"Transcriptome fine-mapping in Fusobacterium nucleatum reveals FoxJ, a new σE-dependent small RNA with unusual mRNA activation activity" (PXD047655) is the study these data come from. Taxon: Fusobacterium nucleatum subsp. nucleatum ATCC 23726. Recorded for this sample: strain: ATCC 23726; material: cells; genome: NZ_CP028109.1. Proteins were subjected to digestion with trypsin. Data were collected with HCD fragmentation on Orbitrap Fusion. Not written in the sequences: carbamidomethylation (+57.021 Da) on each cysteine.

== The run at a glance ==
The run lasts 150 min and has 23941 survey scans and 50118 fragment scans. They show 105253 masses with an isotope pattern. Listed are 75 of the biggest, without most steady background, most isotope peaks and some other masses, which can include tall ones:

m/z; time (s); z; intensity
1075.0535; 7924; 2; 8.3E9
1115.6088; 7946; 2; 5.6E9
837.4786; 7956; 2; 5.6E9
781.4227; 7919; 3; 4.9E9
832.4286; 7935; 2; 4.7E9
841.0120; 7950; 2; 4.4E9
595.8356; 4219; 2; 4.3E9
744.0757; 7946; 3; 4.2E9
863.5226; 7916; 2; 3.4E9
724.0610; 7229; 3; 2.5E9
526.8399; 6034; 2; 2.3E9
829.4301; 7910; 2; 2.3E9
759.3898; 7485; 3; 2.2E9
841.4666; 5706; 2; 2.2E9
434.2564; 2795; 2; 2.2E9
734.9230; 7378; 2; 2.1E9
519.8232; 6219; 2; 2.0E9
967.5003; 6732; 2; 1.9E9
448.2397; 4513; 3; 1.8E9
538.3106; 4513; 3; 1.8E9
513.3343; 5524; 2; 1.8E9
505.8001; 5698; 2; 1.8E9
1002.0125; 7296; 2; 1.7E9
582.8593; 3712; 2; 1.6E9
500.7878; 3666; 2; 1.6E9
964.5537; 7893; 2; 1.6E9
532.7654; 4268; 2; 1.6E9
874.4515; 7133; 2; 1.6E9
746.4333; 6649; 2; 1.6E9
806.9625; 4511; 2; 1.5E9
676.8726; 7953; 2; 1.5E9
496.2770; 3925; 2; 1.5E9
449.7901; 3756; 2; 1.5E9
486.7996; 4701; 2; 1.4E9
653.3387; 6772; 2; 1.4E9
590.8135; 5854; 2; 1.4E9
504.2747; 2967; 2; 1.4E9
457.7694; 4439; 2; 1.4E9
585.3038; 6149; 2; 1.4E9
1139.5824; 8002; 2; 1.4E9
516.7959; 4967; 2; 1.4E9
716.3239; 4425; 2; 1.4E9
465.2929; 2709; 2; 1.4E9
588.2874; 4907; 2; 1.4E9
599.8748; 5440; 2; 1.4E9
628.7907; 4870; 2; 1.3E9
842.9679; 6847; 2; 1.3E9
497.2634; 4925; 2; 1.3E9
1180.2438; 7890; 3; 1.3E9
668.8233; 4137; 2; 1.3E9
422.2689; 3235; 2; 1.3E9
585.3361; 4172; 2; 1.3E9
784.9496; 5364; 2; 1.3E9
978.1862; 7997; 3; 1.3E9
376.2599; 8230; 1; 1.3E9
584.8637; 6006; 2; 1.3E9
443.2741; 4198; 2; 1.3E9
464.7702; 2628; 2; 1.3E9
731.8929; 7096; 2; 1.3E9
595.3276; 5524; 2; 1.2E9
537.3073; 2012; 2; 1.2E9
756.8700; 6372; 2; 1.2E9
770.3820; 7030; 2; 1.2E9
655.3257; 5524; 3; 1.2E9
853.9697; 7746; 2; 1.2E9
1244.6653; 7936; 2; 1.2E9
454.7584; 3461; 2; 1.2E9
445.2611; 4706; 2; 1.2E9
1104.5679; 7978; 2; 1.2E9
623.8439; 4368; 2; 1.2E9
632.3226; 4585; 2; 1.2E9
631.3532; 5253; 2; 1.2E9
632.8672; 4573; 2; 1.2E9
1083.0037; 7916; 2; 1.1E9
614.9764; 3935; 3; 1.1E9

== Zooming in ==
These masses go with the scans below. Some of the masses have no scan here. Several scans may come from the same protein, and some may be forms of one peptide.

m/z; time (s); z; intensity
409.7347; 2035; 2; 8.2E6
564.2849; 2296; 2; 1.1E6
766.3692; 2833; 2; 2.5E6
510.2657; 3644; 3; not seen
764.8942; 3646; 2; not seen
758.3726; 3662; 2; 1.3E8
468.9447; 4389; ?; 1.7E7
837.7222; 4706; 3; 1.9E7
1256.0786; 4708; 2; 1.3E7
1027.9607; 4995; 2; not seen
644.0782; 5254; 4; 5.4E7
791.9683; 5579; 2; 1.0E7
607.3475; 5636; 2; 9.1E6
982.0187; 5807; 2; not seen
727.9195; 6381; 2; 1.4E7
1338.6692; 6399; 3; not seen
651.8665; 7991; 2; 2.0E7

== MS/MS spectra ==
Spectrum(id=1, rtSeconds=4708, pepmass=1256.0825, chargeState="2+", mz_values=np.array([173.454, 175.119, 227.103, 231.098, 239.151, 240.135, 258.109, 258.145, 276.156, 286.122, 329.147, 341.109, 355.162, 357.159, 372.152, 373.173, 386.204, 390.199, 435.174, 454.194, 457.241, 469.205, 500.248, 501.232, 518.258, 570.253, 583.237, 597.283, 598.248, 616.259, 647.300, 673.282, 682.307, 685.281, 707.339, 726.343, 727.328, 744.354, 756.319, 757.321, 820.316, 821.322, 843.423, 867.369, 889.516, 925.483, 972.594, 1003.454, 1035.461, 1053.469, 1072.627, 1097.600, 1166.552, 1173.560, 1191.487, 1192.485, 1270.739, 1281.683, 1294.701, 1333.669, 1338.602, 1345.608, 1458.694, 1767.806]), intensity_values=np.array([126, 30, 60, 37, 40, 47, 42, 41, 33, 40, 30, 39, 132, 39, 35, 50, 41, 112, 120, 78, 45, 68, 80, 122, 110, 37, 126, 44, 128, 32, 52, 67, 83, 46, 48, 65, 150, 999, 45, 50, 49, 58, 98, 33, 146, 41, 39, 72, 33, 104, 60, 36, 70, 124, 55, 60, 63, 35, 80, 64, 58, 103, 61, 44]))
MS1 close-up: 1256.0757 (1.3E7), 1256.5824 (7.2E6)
Fragment matches: 276.16 (y2 +EK) | 390.20 (y3 +N) | 518.26 (y4 +Q) | 647.30 (y5 +E) | 744.35 (y6 +P) | 843.42 (y7 +V) | 1003.45 (y8 +C) | 1173.56 (y10 +GL) | 1345.61 (y12 +GD) | 1458.69 (y13 +L) | 386.20 (b3 +KQE) | 457.24 (b4 +A) | 707.34 (b6 +SY) | 867.37 (b7 +C) | 1053.47 (b9 +SV) | 1166.55 (b10 +L) | 1338.60 (b12 +GD) | 1767.81 (b16) | 258.15 (y2-18) | 373.17 (y3-17) | 500.25 (y4-18) | 501.23 (y4-17) | 726.34 (y6-18) | 727.33 (y6-17) | 239.15 (b2-18) | 240.14 (b2-17) | 1035.46 (b9-18) | 227.10 (int. PE) | 258.11 (int. QE) | 329.15 (int. QEA) | 355.16 (int. PEQ) | 357.16 (int. CVP) | 372.15 (int. EQN) | 469.21 (int. PEQN) | 598.25 (int. PEQNE)
Sequence: KQEASYCSVLGDGLCVPEQNEK (firm, 99%)
From: Ion-translocating oxidoreductase complex subunit B (rnfB, D5RF75)

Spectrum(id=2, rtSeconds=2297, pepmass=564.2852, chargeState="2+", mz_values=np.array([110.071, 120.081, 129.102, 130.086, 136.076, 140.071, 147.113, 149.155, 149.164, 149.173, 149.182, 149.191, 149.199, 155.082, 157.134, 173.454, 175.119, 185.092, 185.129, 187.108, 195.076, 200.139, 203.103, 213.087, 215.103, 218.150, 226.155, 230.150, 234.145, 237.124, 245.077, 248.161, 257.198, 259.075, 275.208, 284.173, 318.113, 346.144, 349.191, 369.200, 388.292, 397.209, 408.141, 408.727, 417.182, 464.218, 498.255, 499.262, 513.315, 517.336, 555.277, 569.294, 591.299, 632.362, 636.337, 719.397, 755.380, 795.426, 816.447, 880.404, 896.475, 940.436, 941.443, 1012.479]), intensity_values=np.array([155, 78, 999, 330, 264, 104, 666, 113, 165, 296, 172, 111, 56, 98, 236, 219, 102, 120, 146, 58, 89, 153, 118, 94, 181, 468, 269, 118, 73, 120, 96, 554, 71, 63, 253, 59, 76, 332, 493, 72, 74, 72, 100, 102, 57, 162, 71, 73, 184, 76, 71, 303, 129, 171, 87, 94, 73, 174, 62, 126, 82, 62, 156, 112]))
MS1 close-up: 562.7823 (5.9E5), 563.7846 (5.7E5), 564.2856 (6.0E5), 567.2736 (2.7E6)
Fragment matches: 147.11 (y1 +K) | 248.16 (y2 +T) | 591.30 (y5 +VED) | 719.40 (y6 +K) | 816.45 (y7 +P) | 408.73 (y7^2) | 636.34 (b6) | 880.40 (b8 +ED) | 129.10 (y1-18) | 130.09 (y1-17) | 230.15 (y2-18) | 213.09 (a2) | 555.28 (precursor-18^2)
Sequence: (-17.03)-QEAPKVEDTK (firm, 99%)
From: Ion-translocating oxidoreductase complex subunit B (rnfB, D5RF75)
Apparently also in the isolation window: IAGENAATYSK, charge 2, m/z 562.78; its peaks: 185.13 (b2) | 234.15 (y2) | 397.21 (y3) | 498.26 (y4) | 569.29 (y5) | 940.44 (y9)

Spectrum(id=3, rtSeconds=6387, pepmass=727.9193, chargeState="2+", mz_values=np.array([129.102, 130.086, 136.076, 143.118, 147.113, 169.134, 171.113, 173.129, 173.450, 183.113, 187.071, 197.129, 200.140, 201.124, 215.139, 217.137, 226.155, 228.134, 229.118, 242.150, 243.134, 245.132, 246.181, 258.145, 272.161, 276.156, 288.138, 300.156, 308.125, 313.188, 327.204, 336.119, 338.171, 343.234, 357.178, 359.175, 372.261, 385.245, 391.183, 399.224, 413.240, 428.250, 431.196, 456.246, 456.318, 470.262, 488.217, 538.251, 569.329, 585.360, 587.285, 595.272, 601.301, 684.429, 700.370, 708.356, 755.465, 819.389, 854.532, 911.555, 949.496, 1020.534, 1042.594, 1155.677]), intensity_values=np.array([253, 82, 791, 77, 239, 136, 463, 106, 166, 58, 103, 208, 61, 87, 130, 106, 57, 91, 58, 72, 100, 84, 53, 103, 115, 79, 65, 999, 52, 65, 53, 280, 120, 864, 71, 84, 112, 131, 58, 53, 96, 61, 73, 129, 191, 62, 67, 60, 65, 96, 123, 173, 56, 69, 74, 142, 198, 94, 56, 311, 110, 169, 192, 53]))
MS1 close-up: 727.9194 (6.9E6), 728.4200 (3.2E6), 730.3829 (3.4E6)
Fragment matches: 147.11 (y1 +K) | 246.18 (y2 +V) | 343.23 (y3 +P) | 456.32 (y4 +I) | 585.36 (y5 +E) | 684.43 (y6 +V) | 755.47 (y7 +A) | 854.53 (y8 +V) | 911.56 (y9 +G) | 1042.59 (y10 +M) | 1155.68 (y11 +I) | 171.11 (b2 +IG) | 300.16 (b3 +E) | 413.24 (b4 +I) | 601.30 (b6 +MG) | 700.37 (b7 +V) | 129.10 (y1-18) | 130.09 (y1-17) | 143.12 (a2) | 272.16 (a3) | 385.25 (a4) | 169.13 (int. PV-28) | 187.07 (int. GE) | 197.13 (int. PV) | 201.12 (int. VE-28) | 215.14 (int. EI-28) | 217.14 (int. IM-28) | 228.13 (int. GVA) | 229.12 (int. VE) | 243.13 (int. EI) | 245.13 (int. IM) | 288.14 (int. MGV) | 327.20 (int. GVAV) | 359.18 (int. MGVA) | 399.22 (int. VAVE) | 431.20 (int. GEIM)
Sequence: IGEIMGVAVEIPVK (firm, 99%)
From: Ion-translocating oxidoreductase complex subunit B (rnfB, D5RF75)
Apparently also in the isolation window: DGYVALQLGFDEK, charge 2, m/z 727.86; its peaks: 276.16 (y2) | 336.12 (b3) | 391.18 (y3) | 538.25 (y4) | 595.27 (y5) | 708.36 (y6) | 949.50 (y8) | 1020.53 (y9)

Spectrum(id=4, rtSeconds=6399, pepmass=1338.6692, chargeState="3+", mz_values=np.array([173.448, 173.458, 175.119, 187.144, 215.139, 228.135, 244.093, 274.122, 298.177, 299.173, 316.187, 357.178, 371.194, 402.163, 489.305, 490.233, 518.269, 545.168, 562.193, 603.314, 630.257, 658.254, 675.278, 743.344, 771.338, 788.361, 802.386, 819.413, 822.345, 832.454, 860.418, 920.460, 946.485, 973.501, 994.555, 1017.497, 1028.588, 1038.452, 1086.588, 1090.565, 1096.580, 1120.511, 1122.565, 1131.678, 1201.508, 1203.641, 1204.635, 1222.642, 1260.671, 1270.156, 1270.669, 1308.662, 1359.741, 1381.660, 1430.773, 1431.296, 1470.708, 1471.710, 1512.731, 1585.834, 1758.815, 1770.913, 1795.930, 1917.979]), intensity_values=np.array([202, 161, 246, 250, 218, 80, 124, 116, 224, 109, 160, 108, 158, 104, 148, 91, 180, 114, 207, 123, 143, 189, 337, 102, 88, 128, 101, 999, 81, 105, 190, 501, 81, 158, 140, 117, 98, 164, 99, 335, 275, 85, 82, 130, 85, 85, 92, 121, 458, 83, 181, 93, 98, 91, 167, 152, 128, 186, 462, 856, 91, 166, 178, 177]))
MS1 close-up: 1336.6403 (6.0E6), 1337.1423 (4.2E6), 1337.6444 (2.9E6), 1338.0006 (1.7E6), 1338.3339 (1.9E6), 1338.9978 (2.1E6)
Fragment matches: none
Sequence: no peptide assigned

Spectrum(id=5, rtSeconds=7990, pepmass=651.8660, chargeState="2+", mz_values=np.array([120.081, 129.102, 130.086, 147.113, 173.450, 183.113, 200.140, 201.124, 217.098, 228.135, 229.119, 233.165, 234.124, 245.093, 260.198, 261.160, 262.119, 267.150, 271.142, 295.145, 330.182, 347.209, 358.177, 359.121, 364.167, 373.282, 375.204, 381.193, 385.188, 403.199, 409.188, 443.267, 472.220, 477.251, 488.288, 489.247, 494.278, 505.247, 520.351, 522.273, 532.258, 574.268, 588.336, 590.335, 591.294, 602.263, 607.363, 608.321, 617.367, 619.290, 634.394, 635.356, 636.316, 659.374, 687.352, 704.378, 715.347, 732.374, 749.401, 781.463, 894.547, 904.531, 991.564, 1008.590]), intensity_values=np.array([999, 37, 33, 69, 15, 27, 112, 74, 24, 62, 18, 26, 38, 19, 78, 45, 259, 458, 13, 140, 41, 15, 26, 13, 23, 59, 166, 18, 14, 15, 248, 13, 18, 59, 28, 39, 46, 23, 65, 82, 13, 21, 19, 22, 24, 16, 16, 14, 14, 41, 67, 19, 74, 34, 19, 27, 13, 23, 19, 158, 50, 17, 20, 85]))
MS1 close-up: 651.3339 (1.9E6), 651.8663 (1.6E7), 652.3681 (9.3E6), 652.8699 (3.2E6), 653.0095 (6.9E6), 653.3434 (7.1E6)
Fragment matches: 147.11 (y1 +K) | 260.20 (y2 +L) | 373.28 (y3 +L) | 520.35 (y4 +F) | 634.39 (y5 +N) | 781.46 (y6 +F) | 894.55 (y7 +I) | 1008.59 (y8 +N) | 295.15 (b2 +FF) | 409.19 (b3 +N) | 522.27 (b4 +I) | 129.10 (y1-18) | 130.09 (y1-17) | 617.37 (y5-17) | 991.56 (y8-17) | 505.25 (b4-17) | 267.15 (a2) | 381.19 (a3) | 494.28 (a4) | 200.14 (int. NI-28) | 228.14 (int. NI) | 233.17 (int. IF-28) | 234.12 (int. FN-28) | 261.16 (int. IF) | 262.12 (int. FN) | 375.20 (int. FNI) | 488.29 (int. NFLL) | 489.25 (int. NIFN) | 120.08 (F immonium)
Sequence: FFNIFNFLLK (firm, 99%)
From: Transcriptional regulator, TetR family (HMPREF0397_1677, D5REP2)

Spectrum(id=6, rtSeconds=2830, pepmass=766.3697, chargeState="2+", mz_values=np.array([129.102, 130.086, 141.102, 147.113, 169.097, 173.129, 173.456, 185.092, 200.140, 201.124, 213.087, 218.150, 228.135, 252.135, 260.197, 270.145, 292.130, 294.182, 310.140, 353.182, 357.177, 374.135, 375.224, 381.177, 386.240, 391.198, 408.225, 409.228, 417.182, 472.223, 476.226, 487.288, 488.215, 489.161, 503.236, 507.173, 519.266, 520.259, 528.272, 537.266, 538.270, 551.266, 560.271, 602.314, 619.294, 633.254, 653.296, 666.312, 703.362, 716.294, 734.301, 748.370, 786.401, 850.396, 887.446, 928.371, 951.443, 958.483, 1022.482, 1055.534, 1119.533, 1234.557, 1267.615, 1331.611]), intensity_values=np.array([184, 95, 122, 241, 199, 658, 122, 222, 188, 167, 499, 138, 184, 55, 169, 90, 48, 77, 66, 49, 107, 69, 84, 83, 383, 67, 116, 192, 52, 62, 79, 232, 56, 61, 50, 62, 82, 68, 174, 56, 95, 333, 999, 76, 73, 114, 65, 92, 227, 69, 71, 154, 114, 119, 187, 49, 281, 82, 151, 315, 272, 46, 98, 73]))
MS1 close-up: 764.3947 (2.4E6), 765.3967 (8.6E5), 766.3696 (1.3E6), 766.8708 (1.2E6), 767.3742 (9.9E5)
Fragment matches: 147.11 (y1 +K) | 218.15 (y2 +A) | 386.24 (y4 +PA) | 487.29 (y5 +T) | 602.31 (y6 +D) | 703.36 (y7 +T) | 850.40 (y8 +M(+15.99)) | 951.44 (y9 +T) | 476.23 (y9^2) | 1022.48 (y10 +A) | 1119.53 (y11 +P) | 560.27 (y11^2) | 1234.56 (y12 +D) | 1331.61 (y13 +P) | 666.31 (y13^2) | 201.12 (b2 +TV) | 129.10 (y1-18) | 130.09 (y1-17) | 200.14 (y2-18) | 786.40 (y8-64) | 887.45 (y9-64) | 958.48 (y10-64) | 503.24 (y10-17^2) | 1055.53 (y11-64) | 528.27 (y11-64^2) | 551.27 (y11-18^2) | 1267.62 (y13-64) | 173.13 (a2) | 141.10 (int. PA-28) | 169.10 (int. PA) | 185.09 (int. PD-28) | 213.09 (int. PD) | 252.14 (int. PAT-18) | 270.15 (int. PAT) | 310.14 (int. PDP) | 381.18 (int. PDPA) | 417.18 (int. PATM(+15.99)) | 633.25 (int. PATM(+15.99)TD)
Sequence: TVPDPATM(+15.99)TDTPAAK (firm, 99%)
From: Ion-translocating oxidoreductase complex subunit B (rnfB, D5RF75)

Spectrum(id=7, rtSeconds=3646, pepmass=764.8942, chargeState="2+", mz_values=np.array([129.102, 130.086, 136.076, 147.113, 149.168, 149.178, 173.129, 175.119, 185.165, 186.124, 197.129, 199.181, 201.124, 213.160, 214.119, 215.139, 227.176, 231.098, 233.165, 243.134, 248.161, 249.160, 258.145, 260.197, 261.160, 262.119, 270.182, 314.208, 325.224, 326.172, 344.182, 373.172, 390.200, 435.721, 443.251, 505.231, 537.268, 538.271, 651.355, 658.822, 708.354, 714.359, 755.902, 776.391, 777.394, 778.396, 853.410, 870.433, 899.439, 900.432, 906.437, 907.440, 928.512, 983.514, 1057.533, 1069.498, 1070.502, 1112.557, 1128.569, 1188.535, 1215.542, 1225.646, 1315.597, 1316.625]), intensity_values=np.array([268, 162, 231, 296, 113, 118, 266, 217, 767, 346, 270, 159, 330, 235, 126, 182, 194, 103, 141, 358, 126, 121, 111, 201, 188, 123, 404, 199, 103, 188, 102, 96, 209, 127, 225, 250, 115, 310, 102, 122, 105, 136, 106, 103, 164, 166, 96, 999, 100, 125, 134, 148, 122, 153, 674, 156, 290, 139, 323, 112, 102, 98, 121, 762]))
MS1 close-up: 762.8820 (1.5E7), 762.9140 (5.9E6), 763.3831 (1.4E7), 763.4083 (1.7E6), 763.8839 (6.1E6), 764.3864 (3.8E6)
Fragment matches: 147.11 (y1 +K) | 248.16 (y2 +T) | 1057.53 (y8) | 1128.57 (y9 +A) | 1316.63 (y11 +GM) | 658.82 (y11^2) | 708.35 (y12^2 +V) | 213.16 (b2 +IV) | 270.18 (b3 +G) | 129.10 (y1-18) | 130.09 (y1-17) | 714.36 (b7-18) | 185.17 (a2) | 136.08 (Y immonium)
Sequence: IVGMAPYRYETTK (firm, 99%)
From: Efflux ABC transporter, permease protein (HMPREF0397_0848, D5RCB3)

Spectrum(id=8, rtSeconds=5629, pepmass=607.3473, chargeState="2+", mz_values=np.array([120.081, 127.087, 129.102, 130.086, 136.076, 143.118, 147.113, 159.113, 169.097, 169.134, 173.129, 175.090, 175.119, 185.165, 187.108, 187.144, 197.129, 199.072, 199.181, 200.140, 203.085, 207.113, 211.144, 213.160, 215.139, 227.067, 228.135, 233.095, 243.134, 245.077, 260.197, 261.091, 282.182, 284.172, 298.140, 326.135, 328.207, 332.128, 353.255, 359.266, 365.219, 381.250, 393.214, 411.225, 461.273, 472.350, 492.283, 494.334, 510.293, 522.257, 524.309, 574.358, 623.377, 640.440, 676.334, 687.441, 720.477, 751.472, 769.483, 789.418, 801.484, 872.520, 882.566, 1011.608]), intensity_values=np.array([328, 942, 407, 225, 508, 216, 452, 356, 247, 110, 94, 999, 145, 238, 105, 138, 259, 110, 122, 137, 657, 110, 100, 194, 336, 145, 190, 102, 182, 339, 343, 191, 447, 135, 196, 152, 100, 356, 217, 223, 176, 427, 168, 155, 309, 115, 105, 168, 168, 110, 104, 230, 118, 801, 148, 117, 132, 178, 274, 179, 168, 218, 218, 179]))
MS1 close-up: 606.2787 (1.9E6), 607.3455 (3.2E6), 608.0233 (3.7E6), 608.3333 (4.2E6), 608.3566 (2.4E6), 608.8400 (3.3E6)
Fragment matches: 147.11 (y1 +K) | 260.20 (y2 +L) | 359.27 (y3 +V) | 472.35 (y4 +L) | 640.44 (y6 +PA) | 769.48 (y7 +E) | 882.57 (y8 +I) | 1011.61 (y9 +E) | 203.09 (b2 +AM) | 332.13 (b3 +E) | 129.10 (y1-18) | 130.09 (y1-17) | 751.47 (y7-18) | 175.09 (a2) | 282.18 (int. PAL) | 298.14 (int. EPA) | 381.25 (int. PALV) | 411.23 (int. IEPA) | 494.33 (int. PALVL)
Sequence: AMEIEPALVLK (firm, 99%)
From: Efflux ABC transporter, permease protein (HMPREF0397_0848, D5RCB3)

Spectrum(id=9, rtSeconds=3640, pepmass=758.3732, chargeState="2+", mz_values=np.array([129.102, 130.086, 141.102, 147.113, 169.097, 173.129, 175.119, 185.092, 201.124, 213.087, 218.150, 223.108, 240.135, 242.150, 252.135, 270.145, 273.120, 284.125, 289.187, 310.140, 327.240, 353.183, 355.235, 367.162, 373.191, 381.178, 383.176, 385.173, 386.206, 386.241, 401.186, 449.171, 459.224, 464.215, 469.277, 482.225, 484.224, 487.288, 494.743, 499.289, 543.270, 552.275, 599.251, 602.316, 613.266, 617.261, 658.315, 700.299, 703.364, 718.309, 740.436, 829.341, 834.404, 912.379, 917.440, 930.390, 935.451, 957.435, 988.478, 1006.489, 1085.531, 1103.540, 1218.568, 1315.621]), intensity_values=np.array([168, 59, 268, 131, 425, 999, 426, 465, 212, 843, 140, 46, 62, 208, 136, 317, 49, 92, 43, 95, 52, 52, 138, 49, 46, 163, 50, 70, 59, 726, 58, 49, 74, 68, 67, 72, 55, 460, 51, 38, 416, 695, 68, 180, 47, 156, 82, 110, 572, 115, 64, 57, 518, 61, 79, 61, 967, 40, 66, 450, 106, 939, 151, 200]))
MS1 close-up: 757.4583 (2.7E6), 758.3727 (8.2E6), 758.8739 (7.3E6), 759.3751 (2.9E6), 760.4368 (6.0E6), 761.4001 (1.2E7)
Against scan 6, the neutral mass is about 15.99 Da lighter. Recurring here: that scan's b2, y1, y2, y4, y5, y6 and y7. Shifted by that mass, divided by the ion's charge: scan 6's y8 to 834.40, y9 to 935.45, y10 to 1006.49, y11 to 1103.54, y11^2 to 552.28.
Fragment matches: 147.11 (y1 +K) | 218.15 (y2 +A) | 289.19 (y3 +A) | 386.24 (y4 +P) | 487.29 (y5 +T) | 602.32 (y6 +D) | 703.36 (y7 +T) | 834.40 (y8 +M) | 935.45 (y9 +T) | 1006.49 (y10 +A) | 1103.54 (y11 +P) | 552.28 (y11^2) | 1218.57 (y12 +D) | 1315.62 (y13 +P) | 658.32 (y13^2) | 201.12 (b2 +TV) | 129.10 (y1-18) | 130.09 (y1-17) | 469.28 (y5-18) | 917.44 (y9-18) | 459.22 (y9-18^2) | 988.48 (y10-18) | 494.74 (y10-18^2) | 1085.53 (y11-18) | 543.27 (y11-18^2) | 173.13 (a2) | 141.10 (int. PA-28) | 169.10 (int. PA) | 185.09 (int. PD-28) | 213.09 (int. PD) | 240.14 (int. PAA) | 252.14 (int. PAT-18) | 270.15 (int. PAT) | 284.13 (int. DPA) | 310.14 (int. PDP) | 381.18 (int. PDPA) | 385.17 (int. DPAT) | 401.19 (int. PATM) | 449.17 (int. TMTD) | 482.23 (int. PDPAT) | 613.27 (int. PDPATM) | 617.26 (int. PATMTD)
Sequence: TVPDPATMTDTPAAK (firm, 99%)
From: Ion-translocating oxidoreductase complex subunit B (rnfB, D5RF75)

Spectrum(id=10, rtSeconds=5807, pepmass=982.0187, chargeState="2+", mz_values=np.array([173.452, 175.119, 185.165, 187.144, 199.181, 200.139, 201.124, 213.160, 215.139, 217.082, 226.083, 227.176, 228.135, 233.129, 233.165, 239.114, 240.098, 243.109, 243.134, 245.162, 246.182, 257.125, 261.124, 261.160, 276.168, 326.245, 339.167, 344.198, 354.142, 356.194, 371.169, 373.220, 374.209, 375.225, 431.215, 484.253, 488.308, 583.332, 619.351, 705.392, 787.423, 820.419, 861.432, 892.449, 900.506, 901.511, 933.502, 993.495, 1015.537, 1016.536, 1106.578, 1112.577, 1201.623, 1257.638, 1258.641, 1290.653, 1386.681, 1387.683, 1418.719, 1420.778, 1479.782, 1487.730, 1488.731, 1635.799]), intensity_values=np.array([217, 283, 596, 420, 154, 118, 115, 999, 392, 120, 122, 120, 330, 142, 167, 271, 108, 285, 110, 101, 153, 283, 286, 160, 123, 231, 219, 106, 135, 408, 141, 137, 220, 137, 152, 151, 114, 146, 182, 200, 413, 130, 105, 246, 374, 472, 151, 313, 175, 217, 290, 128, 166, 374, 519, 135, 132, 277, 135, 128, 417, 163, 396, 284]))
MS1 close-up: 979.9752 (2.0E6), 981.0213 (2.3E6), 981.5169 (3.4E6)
Fragment matches: 246.18 (y2 +VK) | 375.23 (y3 +E) | 488.31 (y4 +I) | 619.35 (y5 +M) | 892.45 (y8 +GTD) | 993.50 (y9 +T) | 1106.58 (y10 +L) | 1479.78 (y13 +PYI) | 228.14 (b2 +IN) | 356.19 (b3 +Q) | 484.25 (b4 +Q) | 339.17 (b3-17) | 200.14 (a2) | 371.17 (int. NQQ) | 374.21 (int. PYI)
Sequence: INQQPYILTGTDMIEVK (firm, 99%)
From: Efflux ABC transporter, permease protein (HMPREF0397_0848, D5RCB3)
Apparently also in the isolation window: VIIFTEGGQDIGFGHLTR, charge 2, m/z 980.51; its peaks: 175.12 (y1) | 213.16 (b2) | 276.17 (y2) | 326.25 (b3) | 583.33 (y5) | 787.42 (y7) | 900.51 (y8) | 1015.54 (y9) | 1257.64 (y12) | 1386.68 (y13) | 1487.73 (y14)

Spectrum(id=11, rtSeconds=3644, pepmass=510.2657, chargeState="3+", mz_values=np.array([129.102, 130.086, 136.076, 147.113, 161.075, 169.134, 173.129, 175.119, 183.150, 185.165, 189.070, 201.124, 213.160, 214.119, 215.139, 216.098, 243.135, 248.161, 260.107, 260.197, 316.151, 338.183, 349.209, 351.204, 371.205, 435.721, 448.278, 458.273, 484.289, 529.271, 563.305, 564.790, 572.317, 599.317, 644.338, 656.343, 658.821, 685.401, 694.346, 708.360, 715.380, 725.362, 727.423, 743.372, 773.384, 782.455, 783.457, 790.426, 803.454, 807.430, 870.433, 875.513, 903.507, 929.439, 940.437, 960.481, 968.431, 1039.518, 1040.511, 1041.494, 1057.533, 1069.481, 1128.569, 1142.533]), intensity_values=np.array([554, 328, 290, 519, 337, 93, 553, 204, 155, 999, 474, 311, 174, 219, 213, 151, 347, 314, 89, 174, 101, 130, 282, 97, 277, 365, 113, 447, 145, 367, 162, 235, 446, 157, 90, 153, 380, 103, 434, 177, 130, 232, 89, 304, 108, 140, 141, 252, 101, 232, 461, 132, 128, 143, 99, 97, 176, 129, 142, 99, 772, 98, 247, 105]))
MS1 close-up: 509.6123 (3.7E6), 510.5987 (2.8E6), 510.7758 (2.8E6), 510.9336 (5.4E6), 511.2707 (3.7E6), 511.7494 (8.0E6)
Same neutral mass as scan 7, in a different charge state and at about the same time. The peaks in common include that scan's b2, y1, y2, y8, y9, y11^2 and y12^2.
Fragment matches: 147.11 (y1 +K) | 248.16 (y2 +T) | 349.21 (y3 +T) | 960.48 (y7) | 1057.53 (y8 +P) | 529.27 (y8^2) | 1128.57 (y9 +A) | 564.79 (y9^2) | 658.82 (y11^2 +GM) | 708.36 (y12^2 +V) | 213.16 (b2 +IV) | 129.10 (y1-18) | 130.09 (y1-17) | 1039.52 (y8-18) | 1040.51 (y8-17) | 185.17 (a2) | 260.11 (int. GMA) | 136.08 (Y immonium)
Sequence: IVGMAPYRYETTK (firm, 99%)
From: Efflux ABC transporter, permease protein (HMPREF0397_0848, D5RCB3)

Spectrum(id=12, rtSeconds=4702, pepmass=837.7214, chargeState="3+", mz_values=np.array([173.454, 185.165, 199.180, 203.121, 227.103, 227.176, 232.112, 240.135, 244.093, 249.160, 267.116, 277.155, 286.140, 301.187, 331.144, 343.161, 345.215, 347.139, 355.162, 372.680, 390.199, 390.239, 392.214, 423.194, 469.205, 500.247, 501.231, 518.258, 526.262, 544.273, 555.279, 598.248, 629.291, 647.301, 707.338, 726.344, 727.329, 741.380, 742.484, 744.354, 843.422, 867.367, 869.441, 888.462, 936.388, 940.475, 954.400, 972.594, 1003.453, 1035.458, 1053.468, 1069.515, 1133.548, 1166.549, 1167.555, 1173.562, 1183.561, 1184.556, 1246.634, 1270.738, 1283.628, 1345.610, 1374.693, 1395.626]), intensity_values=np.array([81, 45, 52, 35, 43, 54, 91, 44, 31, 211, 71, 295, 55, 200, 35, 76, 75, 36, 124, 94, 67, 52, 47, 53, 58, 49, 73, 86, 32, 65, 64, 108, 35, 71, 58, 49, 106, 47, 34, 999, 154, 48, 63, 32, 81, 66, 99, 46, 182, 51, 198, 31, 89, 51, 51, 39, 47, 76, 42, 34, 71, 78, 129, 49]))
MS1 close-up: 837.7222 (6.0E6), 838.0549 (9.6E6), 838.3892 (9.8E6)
The same neutral mass as scan 1, at another charge and at about the same time. Recurring here: scan 1's y3, y4, y5, y6, y7, y8, y10 and y12.
Fragment matches: 390.20 (y3 +NEK) | 518.26 (y4 +Q) | 647.30 (y5 +E) | 744.35 (y6 +P) | 372.68 (y6^2) | 843.42 (y7 +V) | 1003.45 (y8 +C) | 1173.56 (y10 +GL) | 1345.61 (y12 +GD) | 544.27 (b5) | 707.34 (b6 +Y) | 867.37 (b7 +C) | 954.40 (b8 +S) | 1053.47 (b9 +V) | 1166.55 (b10 +L) | 1395.63 (b13 +GDG) | 500.25 (y4-18) | 501.23 (y4-17) | 629.29 (y5-18) | 726.34 (y6-18) | 727.33 (y6-17) | 240.14 (b2-17) | 526.26 (b5-18) | 936.39 (b8-18) | 1035.46 (b9-18) | 227.10 (int. PE) | 244.09 (int. NE) | 286.14 (int. LGD) | 331.14 (int. GLC) | 343.16 (int. LGDG) | 347.14 (int. CSV) | 355.16 (int. PEQ) | 469.21 (int. PEQN) | 598.25 (int. PEQNE) | 1167.56 (b10 13C)
Sequence: KQEASYCSVLGDGLCVPEQNEK (firm, 99%)
From: Ion-translocating oxidoreductase complex subunit B (rnfB, D5RF75)

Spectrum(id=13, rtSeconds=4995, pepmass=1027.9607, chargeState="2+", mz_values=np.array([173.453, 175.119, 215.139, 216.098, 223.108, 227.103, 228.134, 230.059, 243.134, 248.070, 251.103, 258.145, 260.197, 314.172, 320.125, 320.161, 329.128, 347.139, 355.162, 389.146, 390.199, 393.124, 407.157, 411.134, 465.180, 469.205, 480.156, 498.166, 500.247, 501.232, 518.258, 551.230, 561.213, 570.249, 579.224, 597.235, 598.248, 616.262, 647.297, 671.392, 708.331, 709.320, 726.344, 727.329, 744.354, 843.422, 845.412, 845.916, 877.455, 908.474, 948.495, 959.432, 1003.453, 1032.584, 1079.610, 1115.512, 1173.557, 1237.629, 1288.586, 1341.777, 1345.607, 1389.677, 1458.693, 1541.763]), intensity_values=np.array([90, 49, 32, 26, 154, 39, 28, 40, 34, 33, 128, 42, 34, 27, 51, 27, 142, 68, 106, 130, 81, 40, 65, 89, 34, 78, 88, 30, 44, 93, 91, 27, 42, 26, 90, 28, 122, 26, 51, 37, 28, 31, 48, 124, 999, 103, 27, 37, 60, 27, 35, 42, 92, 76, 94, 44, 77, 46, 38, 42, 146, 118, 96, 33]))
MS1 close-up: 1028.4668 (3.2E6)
Against scan 12, the neutral mass is about 456.24 Da lighter. Recurring here: scan 12's y3, y4, y5, y6, y7, y8, y10 and y12. Shifted by that mass: that scan's b6 to 251.10 (b2 here), b7 to 411.13 (b3 here), b8 to 498.17 (b4 here), b9 to 597.24 (b5 here).
Fragment matches: 390.20 (y3 +NEK) | 518.26 (y4 +Q) | 647.30 (y5 +E) | 744.35 (y6 +P) | 843.42 (y7 +V) | 1003.45 (y8 +C) | 1173.56 (y10 +GL) | 1288.59 (y11 +D) | 1345.61 (y12 +G) | 1458.69 (y13 +L) | 251.10 (b2 +SY) | 411.13 (b3 +C) | 498.17 (b4 +S) | 597.24 (b5 +V) | 258.15 (y2-18) | 500.25 (y4-18) | 501.23 (y4-17) | 726.34 (y6-18) | 727.33 (y6-17) | 393.12 (b3-18) | 480.16 (b4-18) | 579.22 (b5-18) | 223.11 (a2) | 227.10 (int. PE) | 230.06 (int. CS-18) | 248.07 (int. CS) | 329.13 (int. CSV-18) | 347.14 (int. CSV) | 355.16 (int. PEQ) | 469.21 (int. PEQN) | 598.25 (int. PEQNE)
Sequence: SYCSVLGDGLCVPEQNEK (firm, 99%)
From: Ion-translocating oxidoreductase complex subunit B (rnfB, D5RF75)

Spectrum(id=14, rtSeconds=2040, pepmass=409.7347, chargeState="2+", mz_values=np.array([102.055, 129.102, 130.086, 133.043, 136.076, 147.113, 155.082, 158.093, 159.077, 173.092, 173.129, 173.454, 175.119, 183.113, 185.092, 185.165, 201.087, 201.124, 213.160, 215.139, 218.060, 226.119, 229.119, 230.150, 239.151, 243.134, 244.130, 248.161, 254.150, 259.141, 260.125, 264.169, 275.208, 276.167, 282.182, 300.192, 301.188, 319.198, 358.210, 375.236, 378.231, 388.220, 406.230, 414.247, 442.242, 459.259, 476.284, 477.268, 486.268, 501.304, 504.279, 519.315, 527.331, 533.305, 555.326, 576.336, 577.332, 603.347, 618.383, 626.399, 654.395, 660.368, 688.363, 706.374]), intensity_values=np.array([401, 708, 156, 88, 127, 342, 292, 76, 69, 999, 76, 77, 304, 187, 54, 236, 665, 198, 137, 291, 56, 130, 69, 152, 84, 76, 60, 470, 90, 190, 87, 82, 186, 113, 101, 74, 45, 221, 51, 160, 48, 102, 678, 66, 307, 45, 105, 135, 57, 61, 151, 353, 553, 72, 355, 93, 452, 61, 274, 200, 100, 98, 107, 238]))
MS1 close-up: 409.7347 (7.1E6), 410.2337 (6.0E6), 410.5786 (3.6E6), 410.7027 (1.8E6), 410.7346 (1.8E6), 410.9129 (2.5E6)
Fragment matches: 147.11 (y1 +K) | 248.16 (y2 +T) | 319.20 (y3 +A) | 406.23 (y4 +S) | 519.32 (y5 +I) | 618.38 (y6 +V) | 201.09 (b2 +AE) | 129.10 (y1-18) | 130.09 (y1-17) | 230.15 (y2-18) | 301.19 (y3-18) | 388.22 (y4-18) | 501.30 (y5-18) | 173.09 (a2) | 260.13 (int. SAT) | 282.18 (int. VIS-18) | 300.19 (int. VIS) | 102.06 (E immonium)
Sequence: AEVISATK (firm, 99%)
From: Ion-translocating oxidoreductase complex subunit B (rnfB, D5RF75)

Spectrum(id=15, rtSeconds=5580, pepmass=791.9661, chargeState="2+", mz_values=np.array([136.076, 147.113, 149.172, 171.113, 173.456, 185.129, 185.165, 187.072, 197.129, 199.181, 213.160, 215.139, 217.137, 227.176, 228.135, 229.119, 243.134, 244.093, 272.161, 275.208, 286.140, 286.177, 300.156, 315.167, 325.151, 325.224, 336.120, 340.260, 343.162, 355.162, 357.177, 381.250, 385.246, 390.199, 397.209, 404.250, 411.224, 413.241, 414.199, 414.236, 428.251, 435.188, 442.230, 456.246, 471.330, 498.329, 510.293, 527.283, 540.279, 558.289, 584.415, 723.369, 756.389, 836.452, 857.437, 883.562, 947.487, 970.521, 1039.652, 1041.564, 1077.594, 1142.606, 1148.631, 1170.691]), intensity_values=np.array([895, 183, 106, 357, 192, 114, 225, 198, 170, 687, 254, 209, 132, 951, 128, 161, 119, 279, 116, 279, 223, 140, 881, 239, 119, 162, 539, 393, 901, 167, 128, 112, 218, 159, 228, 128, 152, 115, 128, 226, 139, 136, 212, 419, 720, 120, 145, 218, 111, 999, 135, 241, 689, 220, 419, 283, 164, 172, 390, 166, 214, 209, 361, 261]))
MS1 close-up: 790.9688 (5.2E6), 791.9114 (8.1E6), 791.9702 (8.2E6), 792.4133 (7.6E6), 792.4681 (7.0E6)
Compared with scan 3, the neutral mass is about 128.09 Da heavier. Shared peaks include that scan's b2, b3, b4 and y1. Shifted by that mass: scan 3's y3 to 471.33 (y4 here), y4 to 584.42 (y5 here), y7 to 883.56 (y8 here), y9 to 1039.65 (y10 here), y10 to 1170.69 (y11 here).
Fragment matches: 147.11 (y1 +K) | 275.21 (y2 +K) | 471.33 (y4 +PV) | 584.42 (y5 +I) | 883.56 (y8 +AVE) | 1039.65 (y10 +GV) | 1170.69 (y11 +M) | 171.11 (b2 +IG) | 300.16 (b3 +E) | 413.24 (b4 +I) | 272.16 (a3) | 385.25 (a4) | 228.14 (int. GVA) | 325.22 (int. PVK)
Sequence: IGEIMGVAVEIPVKK (firm, 99%)
From: Ion-translocating oxidoreductase complex subunit B (rnfB, D5RF75)
Apparently also in the isolation window: LILVTAITPTPAGEGK, charge 2, m/z 790.97; its peaks: 227.18 (b2) | 340.26 (b3) | 390.20 (y4) | 558.29 (y6) | 756.39 (y8) | 857.44 (y9) | 970.52 (y10) | 1041.56 (y11) | 1142.61 (y12)

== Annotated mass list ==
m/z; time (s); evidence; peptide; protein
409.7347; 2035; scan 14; AEVISATK; rnfB
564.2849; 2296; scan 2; (-17.03)-QEAPKVEDTK; rnfB
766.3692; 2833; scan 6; TVPDPATM(+15.99)TDTPAAK; rnfB
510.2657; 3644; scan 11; IVGMAPYRYETTK; Efflux ABC transporter, permease protein (D5RCB3)
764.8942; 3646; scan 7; IVGMAPYRYETTK; Efflux ABC transporter, permease protein (D5RCB3)
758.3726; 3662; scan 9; TVPDPATMTDTPAAK; rnfB
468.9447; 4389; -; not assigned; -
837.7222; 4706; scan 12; KQEASYCSVLGDGLCVPEQNEK; rnfB
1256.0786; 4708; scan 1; KQEASYCSVLGDGLCVPEQNEK; rnfB
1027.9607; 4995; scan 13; SYCSVLGDGLCVPEQNEK; rnfB
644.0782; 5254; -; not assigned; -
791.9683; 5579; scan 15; IGEIMGVAVEIPVKK; rnfB
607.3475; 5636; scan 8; AMEIEPALVLK; Efflux ABC transporter, permease protein (D5RCB3)
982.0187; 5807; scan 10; INQQPYILTGTDMIEVK; Efflux ABC transporter, permease protein (D5RCB3)
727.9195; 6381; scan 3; IGEIMGVAVEIPVK; rnfB
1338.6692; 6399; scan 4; not assigned; -
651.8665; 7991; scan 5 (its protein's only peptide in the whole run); FFNIFNFLLK; Transcriptional regulator, TetR family (D5REP2) (rests on one peptide)

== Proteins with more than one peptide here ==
- Scans 1, 2, 3, 6, 9, 12, 13, 14 and 15: 7 peptides of Ion-translocating oxidoreductase complex subunit B (rnfB, D5RF75). These scans cover residues 85-99, 266-273 and 325-371 of its 385 residues.
- Scans 7, 8, 10 and 11: 3 peptides of Efflux ABC transporter, permease protein (HMPREF0397_0848, D5RCB3). These scans cover residues 88-117 and 388-398 of its 400 residues.